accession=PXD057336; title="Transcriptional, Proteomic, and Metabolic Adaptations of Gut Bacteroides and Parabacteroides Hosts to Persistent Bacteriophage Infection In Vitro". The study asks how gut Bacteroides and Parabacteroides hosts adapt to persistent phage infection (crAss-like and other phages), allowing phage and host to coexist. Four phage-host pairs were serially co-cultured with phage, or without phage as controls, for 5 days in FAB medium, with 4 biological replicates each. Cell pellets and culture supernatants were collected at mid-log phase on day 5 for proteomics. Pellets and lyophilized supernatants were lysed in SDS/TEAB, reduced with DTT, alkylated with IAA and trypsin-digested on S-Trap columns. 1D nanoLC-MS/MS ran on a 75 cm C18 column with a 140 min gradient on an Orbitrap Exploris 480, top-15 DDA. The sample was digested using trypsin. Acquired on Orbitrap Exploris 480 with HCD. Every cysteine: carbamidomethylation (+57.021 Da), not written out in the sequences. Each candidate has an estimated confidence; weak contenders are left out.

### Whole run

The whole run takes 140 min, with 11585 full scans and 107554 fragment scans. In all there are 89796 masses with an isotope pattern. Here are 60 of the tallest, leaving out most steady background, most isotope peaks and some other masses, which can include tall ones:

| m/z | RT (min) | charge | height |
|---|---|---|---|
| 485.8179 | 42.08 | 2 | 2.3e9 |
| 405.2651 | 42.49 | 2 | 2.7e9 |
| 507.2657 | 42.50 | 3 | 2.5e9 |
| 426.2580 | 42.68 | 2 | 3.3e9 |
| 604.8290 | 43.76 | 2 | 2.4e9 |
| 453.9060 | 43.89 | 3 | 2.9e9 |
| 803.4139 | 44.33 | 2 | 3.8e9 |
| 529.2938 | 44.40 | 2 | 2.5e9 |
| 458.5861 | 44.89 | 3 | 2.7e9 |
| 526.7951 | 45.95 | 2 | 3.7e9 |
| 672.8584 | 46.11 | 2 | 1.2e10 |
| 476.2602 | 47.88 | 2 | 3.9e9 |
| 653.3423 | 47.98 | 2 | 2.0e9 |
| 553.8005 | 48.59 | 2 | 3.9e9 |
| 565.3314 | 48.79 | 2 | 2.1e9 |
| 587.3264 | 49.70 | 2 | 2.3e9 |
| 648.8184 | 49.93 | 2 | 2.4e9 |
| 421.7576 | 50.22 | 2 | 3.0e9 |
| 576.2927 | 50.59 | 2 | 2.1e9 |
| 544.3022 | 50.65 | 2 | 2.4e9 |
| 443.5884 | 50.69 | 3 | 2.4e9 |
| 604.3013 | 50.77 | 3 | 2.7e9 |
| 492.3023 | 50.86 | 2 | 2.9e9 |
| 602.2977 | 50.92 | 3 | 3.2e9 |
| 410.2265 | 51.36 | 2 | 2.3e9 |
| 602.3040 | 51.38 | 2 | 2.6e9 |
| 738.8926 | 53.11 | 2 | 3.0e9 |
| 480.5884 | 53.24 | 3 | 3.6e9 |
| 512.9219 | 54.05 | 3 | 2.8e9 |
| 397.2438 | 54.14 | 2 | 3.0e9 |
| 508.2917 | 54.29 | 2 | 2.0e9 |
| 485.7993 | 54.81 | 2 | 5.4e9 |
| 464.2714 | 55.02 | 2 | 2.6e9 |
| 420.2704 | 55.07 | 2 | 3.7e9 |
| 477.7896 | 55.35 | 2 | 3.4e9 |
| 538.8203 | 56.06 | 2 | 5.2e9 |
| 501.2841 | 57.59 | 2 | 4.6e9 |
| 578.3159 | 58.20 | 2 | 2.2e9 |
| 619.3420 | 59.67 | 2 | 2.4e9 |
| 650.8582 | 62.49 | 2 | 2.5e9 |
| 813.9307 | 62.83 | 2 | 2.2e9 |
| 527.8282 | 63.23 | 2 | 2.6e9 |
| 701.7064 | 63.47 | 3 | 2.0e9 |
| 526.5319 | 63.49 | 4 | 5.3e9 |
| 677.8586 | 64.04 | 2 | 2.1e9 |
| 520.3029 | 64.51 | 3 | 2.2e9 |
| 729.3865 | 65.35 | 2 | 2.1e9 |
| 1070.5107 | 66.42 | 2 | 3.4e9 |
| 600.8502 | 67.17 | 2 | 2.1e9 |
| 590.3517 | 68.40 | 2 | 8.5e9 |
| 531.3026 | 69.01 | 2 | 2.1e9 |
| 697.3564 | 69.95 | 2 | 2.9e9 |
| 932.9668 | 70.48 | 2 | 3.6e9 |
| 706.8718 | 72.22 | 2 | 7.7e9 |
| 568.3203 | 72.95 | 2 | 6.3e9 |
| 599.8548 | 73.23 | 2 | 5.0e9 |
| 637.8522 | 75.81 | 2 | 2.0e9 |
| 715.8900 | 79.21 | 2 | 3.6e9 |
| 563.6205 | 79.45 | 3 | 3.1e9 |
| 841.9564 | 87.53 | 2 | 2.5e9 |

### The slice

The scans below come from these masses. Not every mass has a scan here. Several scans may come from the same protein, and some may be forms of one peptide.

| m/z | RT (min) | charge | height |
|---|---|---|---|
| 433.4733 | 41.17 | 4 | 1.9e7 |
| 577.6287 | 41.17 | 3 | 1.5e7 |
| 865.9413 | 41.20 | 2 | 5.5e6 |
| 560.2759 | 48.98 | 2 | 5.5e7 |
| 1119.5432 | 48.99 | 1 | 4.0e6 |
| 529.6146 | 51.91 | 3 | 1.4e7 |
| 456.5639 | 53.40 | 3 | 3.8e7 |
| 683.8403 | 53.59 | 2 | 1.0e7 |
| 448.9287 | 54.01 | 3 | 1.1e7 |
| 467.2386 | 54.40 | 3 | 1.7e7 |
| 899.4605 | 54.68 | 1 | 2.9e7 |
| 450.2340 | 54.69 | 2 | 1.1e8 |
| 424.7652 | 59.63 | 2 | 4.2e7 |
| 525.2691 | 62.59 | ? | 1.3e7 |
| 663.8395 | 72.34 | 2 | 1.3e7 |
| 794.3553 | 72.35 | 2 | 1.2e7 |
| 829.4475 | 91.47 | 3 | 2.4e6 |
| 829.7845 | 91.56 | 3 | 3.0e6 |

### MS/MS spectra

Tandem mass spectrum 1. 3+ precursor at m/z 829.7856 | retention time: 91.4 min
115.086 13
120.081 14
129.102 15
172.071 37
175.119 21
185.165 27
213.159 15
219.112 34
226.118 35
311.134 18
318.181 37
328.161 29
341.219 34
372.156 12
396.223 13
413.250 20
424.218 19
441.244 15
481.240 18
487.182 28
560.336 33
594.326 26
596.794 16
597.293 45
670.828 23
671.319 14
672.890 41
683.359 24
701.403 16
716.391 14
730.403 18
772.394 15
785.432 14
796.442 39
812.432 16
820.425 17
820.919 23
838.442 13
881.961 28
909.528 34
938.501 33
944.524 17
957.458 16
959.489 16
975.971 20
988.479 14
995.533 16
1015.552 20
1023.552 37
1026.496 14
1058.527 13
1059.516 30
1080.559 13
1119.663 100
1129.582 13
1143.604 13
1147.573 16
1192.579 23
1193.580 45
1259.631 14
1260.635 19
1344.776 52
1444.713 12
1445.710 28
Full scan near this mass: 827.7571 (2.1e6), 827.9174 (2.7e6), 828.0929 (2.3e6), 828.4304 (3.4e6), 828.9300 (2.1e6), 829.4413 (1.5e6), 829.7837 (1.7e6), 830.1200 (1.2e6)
Identified fragments: y1 +R 175.119; y6 683.359; y7 +I 796.442; y8 +I 909.528; y10 +PI 1119.663; y10++ 560.336; y12 +PQ 1344.776; y12++ 672.890; y13++ +D 730.403; y15++ +DT 838.442; y16++ +S 881.961; y17++ +I 938.501; y19++ +GI 1023.552; b2 +GN 172.071; b4 +VG 328.161; b5 +I 441.244; b4-NH3 311.134; b5-NH3 424.218; b6-NH3 481.240; b7-NH3 594.326; a5 413.250; int PQ 226.118; int IIN 341.219
Ranked matches:
1. GNVGIGIISDTDPQPIIINSHLGR via the M+1 peak (0.99)
Source protein: Amidophosphoribosyltransferase (DWX27_04590, A0A3E4IDD2, Bacteroides intestinalis)

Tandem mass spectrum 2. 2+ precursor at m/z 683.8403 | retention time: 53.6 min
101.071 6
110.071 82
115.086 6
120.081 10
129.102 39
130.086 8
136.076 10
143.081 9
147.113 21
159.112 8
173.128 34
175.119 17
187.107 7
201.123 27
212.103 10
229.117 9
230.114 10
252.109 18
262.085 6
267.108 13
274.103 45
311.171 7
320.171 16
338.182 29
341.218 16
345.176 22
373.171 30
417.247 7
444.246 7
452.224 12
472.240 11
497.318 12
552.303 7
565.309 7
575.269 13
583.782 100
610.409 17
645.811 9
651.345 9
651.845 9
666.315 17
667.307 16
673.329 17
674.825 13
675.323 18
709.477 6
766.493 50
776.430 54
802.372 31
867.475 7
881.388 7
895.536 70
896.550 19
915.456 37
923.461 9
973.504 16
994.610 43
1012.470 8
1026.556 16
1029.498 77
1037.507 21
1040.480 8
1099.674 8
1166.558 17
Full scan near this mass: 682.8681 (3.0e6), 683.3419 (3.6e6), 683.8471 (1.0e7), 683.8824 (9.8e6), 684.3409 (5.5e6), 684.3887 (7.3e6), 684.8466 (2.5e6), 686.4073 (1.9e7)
Identified fragments: y1 +R 175.119; y5 673.329; y6 +E 802.372; y7 +L 915.456; y8 +N 1029.498; y9 +H 1166.558; y9++ 583.782; b2 +SI 201.123; b3 +H 338.182; b4 +N 452.224; b5 +L 565.309; y8-NH3 1012.470; y9-NH3++ 575.269; b3-H2O 320.171; a2 173.128; p-NH3++ 675.323; int HN 252.109; imm. H 110.071; imm. F 120.081; imm. Y 136.076
Ranked matches:
1. SIHNLESTYFR (0.99)
Source protein: Amidophosphoribosyltransferase (DWX27_04590, A0A3E4IDD2, Bacteroides intestinalis)
Another precursor seems to contribute: TGDVVEGVIRPPK (2+), giving y1 147.113; b3 274.103; y3 341.218; b4 373.171; b5 472.240; y4 497.318; y7 766.493; y8 895.536; y9 994.610; b10 1026.556

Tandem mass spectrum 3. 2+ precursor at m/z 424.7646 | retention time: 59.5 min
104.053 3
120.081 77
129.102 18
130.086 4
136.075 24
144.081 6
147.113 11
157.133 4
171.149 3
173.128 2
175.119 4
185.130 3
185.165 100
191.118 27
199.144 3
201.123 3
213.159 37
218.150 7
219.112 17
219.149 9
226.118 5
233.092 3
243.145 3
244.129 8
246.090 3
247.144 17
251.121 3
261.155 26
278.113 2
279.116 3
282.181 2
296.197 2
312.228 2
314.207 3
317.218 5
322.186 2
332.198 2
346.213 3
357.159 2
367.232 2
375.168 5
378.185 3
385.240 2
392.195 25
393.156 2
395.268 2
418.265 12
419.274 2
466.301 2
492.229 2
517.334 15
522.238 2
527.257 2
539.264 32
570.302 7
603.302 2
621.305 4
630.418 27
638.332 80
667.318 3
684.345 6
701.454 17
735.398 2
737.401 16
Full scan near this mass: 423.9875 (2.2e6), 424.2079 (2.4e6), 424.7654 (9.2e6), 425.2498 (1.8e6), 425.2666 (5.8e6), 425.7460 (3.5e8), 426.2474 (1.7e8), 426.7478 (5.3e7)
Identified fragments: y1 +K 147.113; y2 +A 218.150; y3 +V 317.218; y4 +T 418.265; y5 +V 517.334; y6 +I 630.418; y7 +A 701.454; b2 +FA 219.112; b3 +I 332.198; y1-H2O 129.102; y1-NH3 130.086; y2-NH3 201.123; a2 191.118; int IVT-H2O 296.197; int IVT 314.207; imm. F 120.081
Ranked matches:
1. FAIVTVAK (0.99)
Source protein: Amidophosphoribosyltransferase (DWX27_04590, A0A3E4IDD2, Bacteroides intestinalis)
Another precursor seems to contribute: LVVFMNK (2+), giving b2 213.159; y2 261.155; b3 312.228; y3 392.195; y4 539.264; y5 638.332; y6 737.401

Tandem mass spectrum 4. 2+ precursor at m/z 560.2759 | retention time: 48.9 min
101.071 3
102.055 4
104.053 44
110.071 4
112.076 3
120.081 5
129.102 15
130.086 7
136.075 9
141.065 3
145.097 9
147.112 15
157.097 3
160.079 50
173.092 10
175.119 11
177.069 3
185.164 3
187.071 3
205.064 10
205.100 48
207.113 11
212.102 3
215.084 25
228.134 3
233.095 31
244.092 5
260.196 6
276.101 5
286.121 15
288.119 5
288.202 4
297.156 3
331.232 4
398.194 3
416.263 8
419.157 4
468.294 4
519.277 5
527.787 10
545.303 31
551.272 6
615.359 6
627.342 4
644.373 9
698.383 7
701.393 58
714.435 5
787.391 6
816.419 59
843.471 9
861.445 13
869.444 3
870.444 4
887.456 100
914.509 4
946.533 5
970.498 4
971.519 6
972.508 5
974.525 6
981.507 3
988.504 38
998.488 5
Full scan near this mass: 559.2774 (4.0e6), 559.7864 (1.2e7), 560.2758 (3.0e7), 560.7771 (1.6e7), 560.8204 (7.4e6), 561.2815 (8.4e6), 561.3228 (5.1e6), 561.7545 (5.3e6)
Identified fragments: y1 +R 175.119; y2 +L 288.202; y3 +Q 416.263; y4 +E 545.303; y5 +V 644.373; y6 +G 701.393; y7 +D 816.419; y8 +A 887.456; y9 +T 988.504; b2 +MT 233.095; b4 +AD 419.157; y5-NH3 627.342; y8-H2O 869.444; y9-H2O 970.498; b2-H2O 215.084; b3-H2O 286.121; a2 205.100; p-H2O++ 551.272; int GV-CO 129.102; int TA-CO 145.097; int GV 157.097; int TA 173.092; int AD 187.071; int ADG 244.092; int TAD 288.119; imm. Q 101.071; imm. E 102.055; imm. M 104.053; y8-H2O iso1 870.444
Ranked matches:
1. MTADGVEQLR (0.99)
Source protein: Amidophosphoribosyltransferase (DWX27_04590, A0A3E4IDD2, Bacteroides intestinalis)
Another precursor seems to contribute: M(+15.99)GAEVFHALK (2+), giving y1 147.112; b2 205.064; y2 260.196; b3 276.101; y3 331.232; y4 468.294; y5 615.359; y7 843.471; y8 914.509

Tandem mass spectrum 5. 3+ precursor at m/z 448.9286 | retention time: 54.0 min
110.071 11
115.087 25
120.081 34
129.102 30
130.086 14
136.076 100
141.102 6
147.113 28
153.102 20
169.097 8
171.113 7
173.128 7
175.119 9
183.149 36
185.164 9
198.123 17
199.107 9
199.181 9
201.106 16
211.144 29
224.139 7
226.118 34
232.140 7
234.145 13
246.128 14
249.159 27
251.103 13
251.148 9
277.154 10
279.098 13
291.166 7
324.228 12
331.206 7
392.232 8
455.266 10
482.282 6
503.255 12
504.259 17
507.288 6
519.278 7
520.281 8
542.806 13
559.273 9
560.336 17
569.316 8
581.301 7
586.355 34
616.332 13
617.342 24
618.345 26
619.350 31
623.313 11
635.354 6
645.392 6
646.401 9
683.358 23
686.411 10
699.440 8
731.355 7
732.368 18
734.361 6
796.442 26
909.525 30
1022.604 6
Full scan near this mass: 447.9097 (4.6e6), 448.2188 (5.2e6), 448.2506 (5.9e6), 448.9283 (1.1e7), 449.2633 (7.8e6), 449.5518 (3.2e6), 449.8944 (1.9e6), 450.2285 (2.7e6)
Identified fragments: y1 +R 175.119; y2 +G 232.140; y4 +HL 482.282; y5 +S 569.316; y6 +N 683.358; y7 +I 796.442; y8 +I 909.525; y8++ 455.266; y9 +I 1022.604; y10++ +P 560.336; b2 +PQ 226.118; b6-NH3 645.392; a2 198.123; int PII 324.228; imm. H 110.071
Ranked matches:
1. PQPIIINSHLGR (0.99)
Source protein: Amidophosphoribosyltransferase (DWX27_04590, A0A3E4IDD2, Bacteroides intestinalis)

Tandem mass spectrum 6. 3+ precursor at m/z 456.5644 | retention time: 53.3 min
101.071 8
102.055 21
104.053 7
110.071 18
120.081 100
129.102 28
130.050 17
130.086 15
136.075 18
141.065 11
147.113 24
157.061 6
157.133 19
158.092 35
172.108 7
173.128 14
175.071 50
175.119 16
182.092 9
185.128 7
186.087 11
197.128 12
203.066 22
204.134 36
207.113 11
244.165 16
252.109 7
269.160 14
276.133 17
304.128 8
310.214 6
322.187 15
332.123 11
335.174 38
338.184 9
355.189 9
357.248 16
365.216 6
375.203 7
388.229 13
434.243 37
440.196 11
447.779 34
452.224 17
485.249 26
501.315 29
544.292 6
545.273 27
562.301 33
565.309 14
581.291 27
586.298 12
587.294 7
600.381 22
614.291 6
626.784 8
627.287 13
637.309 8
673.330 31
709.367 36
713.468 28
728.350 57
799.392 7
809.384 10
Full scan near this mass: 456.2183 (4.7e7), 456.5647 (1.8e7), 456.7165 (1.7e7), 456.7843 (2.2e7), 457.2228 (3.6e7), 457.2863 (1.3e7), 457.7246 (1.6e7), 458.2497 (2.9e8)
Identified fragments: y1 +R 175.119; y2 +F 322.187; y3 +Y 485.249; y4 +T 586.298; y5 +S 673.330; b3 +SIH 338.184; b4 +N 452.224; b5 +L 565.309; y1-NH3 158.092; a2 173.128; imm. E 102.055; imm. H 110.071; imm. F 120.081; imm. Y 136.075
Ranked matches:
1. SIHNLESTYFR via the M+1 peak (0.99)
Source protein: Amidophosphoribosyltransferase (DWX27_04590, A0A3E4IDD2, Bacteroides intestinalis)

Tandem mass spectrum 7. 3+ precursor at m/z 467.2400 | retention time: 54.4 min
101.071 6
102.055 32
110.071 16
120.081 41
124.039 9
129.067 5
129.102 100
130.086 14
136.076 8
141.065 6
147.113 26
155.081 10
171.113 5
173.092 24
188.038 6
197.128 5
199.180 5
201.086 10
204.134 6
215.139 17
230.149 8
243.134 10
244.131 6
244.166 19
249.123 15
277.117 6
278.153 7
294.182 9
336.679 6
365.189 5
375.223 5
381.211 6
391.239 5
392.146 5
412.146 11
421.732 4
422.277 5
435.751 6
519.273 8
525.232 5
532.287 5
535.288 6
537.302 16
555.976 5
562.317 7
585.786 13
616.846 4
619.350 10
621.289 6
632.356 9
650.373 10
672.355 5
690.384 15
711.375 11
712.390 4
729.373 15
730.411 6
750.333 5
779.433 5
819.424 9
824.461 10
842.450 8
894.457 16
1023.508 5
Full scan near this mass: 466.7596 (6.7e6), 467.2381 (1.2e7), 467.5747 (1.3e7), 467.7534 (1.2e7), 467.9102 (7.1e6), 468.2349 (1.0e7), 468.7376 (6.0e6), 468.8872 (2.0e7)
Identified fragments: y1 +K 147.113; y2 +F 294.182; y3 +K 422.277; y4 +D 537.302; y6 +EL 779.433; y7 +D 894.457; y8 +E 1023.508; y9++ +F 585.786; b2 +TK 230.149; b5 +FED 621.289; b6 +E 750.333; y1-H2O 129.102; y1-NH3 130.086; y6-H2O++ 381.211; int FED 392.146; imm. E 102.055; imm. F 120.081
Ranked matches:
1. TKFEDELDKFK (0.99)
Source protein: Amidophosphoribosyltransferase (DWX27_04590, A0A3E4IDD2, Bacteroides intestinalis)

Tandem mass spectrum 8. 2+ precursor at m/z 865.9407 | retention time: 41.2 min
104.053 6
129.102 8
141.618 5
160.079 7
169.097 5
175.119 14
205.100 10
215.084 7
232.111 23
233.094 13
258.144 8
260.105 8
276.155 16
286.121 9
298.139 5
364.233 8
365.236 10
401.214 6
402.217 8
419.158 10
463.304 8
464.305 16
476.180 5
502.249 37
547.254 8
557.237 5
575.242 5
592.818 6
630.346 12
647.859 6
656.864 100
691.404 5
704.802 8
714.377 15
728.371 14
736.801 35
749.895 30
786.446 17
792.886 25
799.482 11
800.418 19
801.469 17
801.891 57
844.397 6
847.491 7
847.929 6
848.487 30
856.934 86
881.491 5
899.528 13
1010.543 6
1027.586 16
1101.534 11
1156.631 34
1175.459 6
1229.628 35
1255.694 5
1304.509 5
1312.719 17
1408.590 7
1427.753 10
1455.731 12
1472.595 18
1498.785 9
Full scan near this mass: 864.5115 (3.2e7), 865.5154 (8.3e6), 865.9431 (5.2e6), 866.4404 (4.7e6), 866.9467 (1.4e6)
Against scan 4, the neutral mass is about 611.33 Da heavier. Recurring here: scan 4's b2 and b4. Moved by the same mass: that scan's y1 to 786.446 (y6 here), y2 to 899.528 (y7 here), y3 to 1027.586 (y8 here), y4 to 1156.631 (y9 here), y5 to 1255.694 (y10 here).
Identified fragments: y2 +EK 276.155; y4 +PE 502.249; y5 +K 630.346; y6 +R 786.446; y7 +L 899.528; y8 +Q 1027.586; y9 +E 1156.631; y10 +V 1255.694; y11 +G 1312.719; y11++ 656.864; y12 +D 1427.753; y12++ 714.377; y13 +A 1498.785; y13++ 749.895; y14++ +T 800.418; b2 +MT 233.094; b4 +AD 419.158; b5 +G 476.180; b10 1101.534; b11 +K 1229.628; b13 +PE 1455.731; b13++ 728.371; b14++ +E 792.886; y1-H2O 129.102; y2-H2O 258.144; y11-H2O++ 647.859; b2-H2O 215.084; b3-H2O 286.121; b6-H2O 557.237; a2 205.100; p-H2O++ 856.934; imm. M 104.053
Ranked matches:
1. MTADGVEQLRKPEEK (0.99)
Source protein: Amidophosphoribosyltransferase (DWX27_04590, A0A3E4IDD2, Bacteroides intestinalis)

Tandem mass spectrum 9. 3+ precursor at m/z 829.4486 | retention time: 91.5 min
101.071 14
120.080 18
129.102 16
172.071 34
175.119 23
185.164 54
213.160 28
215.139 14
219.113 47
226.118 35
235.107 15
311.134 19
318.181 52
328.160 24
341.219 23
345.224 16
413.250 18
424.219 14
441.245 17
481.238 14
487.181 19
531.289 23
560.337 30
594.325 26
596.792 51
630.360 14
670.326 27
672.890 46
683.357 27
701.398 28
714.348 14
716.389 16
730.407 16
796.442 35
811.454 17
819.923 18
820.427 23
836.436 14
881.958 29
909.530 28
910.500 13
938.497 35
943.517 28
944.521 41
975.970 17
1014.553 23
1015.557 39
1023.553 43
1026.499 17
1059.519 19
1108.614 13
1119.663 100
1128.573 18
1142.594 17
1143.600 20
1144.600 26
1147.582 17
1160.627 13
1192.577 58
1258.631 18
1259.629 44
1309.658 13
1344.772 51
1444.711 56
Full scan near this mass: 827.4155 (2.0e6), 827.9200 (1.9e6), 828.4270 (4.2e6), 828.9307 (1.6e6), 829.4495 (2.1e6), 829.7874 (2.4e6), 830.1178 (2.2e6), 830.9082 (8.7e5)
Against scan 5, this peptide measures about 1141.56 Da heavier. Recurring here: scan 5's y1, y6, y7, y8 and y10++.
Identified fragments: y1 +R 175.119; y3 +LG 345.224; y6 +NSH 683.357; y7 +I 796.442; y8 +I 909.530; y10 +PI 1119.663; y10++ 560.337; y12 +PQ 1344.772; y12++ 672.890; y13++ +D 730.407; y16++ +SDT 881.958; y17++ +I 938.497; y19++ +GI 1023.553; y21++ +GI 1108.614; b2 +GN 172.071; b4 +VG 328.160; b5 +I 441.245; y19-H2O++ 1014.553; b4-NH3 311.134; b5-NH3 424.219; b6-NH3 481.238; b7-NH3 594.325; a5 413.250; int IIN 341.219; imm. Q 101.071
Ranked matches:
1. GNVGIGIISDTDPQPIIINSHLGR (0.99)
Source protein: Amidophosphoribosyltransferase (DWX27_04590, A0A3E4IDD2, Bacteroides intestinalis)
Another precursor seems to contribute: VIGQDEAIEAVADAVR (2+), giving b2 213.160; y5 531.289; y6 630.360; y7 701.398; y9 943.517; y11 1143.600; y12 1258.631

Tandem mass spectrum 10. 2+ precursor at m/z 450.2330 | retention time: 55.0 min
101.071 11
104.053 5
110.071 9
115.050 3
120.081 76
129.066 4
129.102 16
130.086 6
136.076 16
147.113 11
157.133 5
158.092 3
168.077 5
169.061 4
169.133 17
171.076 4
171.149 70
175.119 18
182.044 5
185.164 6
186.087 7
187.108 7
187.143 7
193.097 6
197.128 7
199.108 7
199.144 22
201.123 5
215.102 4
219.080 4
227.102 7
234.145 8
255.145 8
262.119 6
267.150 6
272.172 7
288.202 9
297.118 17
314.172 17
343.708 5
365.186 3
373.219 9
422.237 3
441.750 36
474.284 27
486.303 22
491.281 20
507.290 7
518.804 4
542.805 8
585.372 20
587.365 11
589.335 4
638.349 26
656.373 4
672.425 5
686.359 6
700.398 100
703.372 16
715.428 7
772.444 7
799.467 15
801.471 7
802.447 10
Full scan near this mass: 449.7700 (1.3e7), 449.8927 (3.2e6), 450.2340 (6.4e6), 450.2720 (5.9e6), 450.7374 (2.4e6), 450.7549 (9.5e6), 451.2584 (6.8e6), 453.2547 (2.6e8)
Identified fragments: y1 +K 147.113; y2 +S 234.145; y5 +GTV 491.281; y6 +F 638.349; b2 +GG 115.050; b3 +F 262.119; y1-H2O 129.102; y1-NH3 130.086; imm. F 120.081
Ranked matches:
1. GGFFGTVSK (0.99)
Source protein: Amidophosphoribosyltransferase (DWX27_04590, A0A3E4IDD2, Bacteroides intestinalis)
Another precursor seems to contribute: VVDVLTPR (2+), giving y1 175.119; b2 199.144; y2 272.172; b3 314.172; y3 373.219; y4 486.303; y5 585.372; y6 700.398; y7 799.467

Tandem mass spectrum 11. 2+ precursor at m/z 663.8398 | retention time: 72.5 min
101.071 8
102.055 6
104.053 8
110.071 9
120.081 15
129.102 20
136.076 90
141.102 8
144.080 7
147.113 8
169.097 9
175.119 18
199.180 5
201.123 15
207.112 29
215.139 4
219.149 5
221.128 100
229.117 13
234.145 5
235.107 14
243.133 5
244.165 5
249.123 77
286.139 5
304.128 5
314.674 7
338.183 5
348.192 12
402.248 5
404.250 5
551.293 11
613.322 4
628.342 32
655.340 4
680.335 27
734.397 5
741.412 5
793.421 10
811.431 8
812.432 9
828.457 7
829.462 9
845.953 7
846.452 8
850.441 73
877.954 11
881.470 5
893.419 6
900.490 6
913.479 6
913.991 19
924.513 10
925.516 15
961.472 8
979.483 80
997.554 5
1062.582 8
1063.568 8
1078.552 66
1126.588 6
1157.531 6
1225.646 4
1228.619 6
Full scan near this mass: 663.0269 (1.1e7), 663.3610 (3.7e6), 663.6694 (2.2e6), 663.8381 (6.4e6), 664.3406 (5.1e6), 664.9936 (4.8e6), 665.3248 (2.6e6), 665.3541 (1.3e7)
Identified fragments: y1 +R 175.119; y2 +Y 338.183; y4 +NV 551.293; y5 +E 680.335; y6 +I 793.421; y7 +G 850.441; y8 +E 979.483; y9 +V 1078.552; b2 +TF 249.123; b3 +V 348.192; y8-H2O 961.472; a2 221.128; int VE-CO 201.123; int IE-CO 215.139; int VE 229.117; int IE 243.133; int VEG 286.139; imm. E 102.055; imm. F 120.081; imm. Y 136.076
Ranked matches:
1. TFVEGIENVYR (0.99)
Source protein: Amidophosphoribosyltransferase (DWX27_04590, A0A3E4IDD2, Bacteroides intestinalis)
Another precursor seems to contribute: KLSPENAAIYASLPEGVAR (3+), giving y4 402.248; y6 628.342; b8 811.431; y8 828.457; b9 924.513

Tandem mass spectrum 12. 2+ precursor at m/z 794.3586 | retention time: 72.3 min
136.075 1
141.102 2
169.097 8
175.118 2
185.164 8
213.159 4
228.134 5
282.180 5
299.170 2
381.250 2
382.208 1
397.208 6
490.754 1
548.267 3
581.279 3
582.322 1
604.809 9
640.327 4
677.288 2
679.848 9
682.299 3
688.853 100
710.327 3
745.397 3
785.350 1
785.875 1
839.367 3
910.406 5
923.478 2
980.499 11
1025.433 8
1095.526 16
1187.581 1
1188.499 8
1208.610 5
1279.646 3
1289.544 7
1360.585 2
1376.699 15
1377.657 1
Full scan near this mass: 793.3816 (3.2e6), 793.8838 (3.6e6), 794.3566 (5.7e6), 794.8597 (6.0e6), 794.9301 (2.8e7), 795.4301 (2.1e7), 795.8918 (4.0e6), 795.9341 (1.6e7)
Identified fragments: y1 +R 175.118; y5 581.279; y6 +E 710.327; y7 +E 839.367; y8 +A 910.406; y9 +D 1025.433; y10 +Y 1188.499; y11 +T 1289.544; y12 +A 1360.585; b3 +GGL 228.134; b4 +A 299.170; b5-H2O 382.208; p-H2O++ 785.350; imm. Y 136.075
Ranked matches:
1. GGLATYDAEEGMFAR (0.99)
Source protein: Amidophosphoribosyltransferase (DWX27_04590, A0A3E4IDD2, Bacteroides intestinalis)

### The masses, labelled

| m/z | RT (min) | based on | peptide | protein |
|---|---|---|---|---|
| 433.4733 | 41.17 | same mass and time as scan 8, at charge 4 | MTADGVEQLRKPEEK | Amidophosphoribosyltransferase (A0A3E4IDD2) |
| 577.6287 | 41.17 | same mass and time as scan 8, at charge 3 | MTADGVEQLRKPEEK | Amidophosphoribosyltransferase (A0A3E4IDD2) |
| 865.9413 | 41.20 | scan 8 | MTADGVEQLRKPEEK | Amidophosphoribosyltransferase (A0A3E4IDD2) |
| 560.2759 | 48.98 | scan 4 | MTADGVEQLR | Amidophosphoribosyltransferase (A0A3E4IDD2) |
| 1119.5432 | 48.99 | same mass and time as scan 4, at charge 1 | MTADGVEQLR | Amidophosphoribosyltransferase (A0A3E4IDD2) |
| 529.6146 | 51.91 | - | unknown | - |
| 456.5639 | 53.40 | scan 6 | SIHNLESTYFR via the M+1 peak | Amidophosphoribosyltransferase (A0A3E4IDD2) |
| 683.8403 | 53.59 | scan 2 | SIHNLESTYFR | Amidophosphoribosyltransferase (A0A3E4IDD2) |
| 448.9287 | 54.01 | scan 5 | PQPIIINSHLGR | Amidophosphoribosyltransferase (A0A3E4IDD2) |
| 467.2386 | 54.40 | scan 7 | TKFEDELDKFK | Amidophosphoribosyltransferase (A0A3E4IDD2) |
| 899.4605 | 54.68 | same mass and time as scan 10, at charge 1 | GGFFGTVSK | Amidophosphoribosyltransferase (A0A3E4IDD2) |
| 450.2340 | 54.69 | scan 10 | GGFFGTVSK | Amidophosphoribosyltransferase (A0A3E4IDD2) |
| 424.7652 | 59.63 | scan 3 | FAIVTVAK | Amidophosphoribosyltransferase (A0A3E4IDD2) |
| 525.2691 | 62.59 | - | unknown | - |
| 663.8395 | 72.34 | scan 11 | TFVEGIENVYR | Amidophosphoribosyltransferase (A0A3E4IDD2) |
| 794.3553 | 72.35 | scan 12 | GGLATYDAEEGMFAR | Amidophosphoribosyltransferase (A0A3E4IDD2) |
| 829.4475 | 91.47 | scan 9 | GNVGIGIISDTDPQPIIINSHLGR | Amidophosphoribosyltransferase (A0A3E4IDD2) |
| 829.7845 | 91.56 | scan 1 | GNVGIGIISDTDPQPIIINSHLGR via the M+1 peak | Amidophosphoribosyltransferase (A0A3E4IDD2) |

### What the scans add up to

- Scans 1, 2, 3, 4, 5, 6, 7, 8, 9, 10, 11 and 12: 10 peptides of Amidophosphoribosyltransferase (DWX27_04590, A0A3E4IDD2, Bacteroides intestinalis). These scans cover residues 2-10, 32-100, 141-151 and 217-231 of its 470 residues.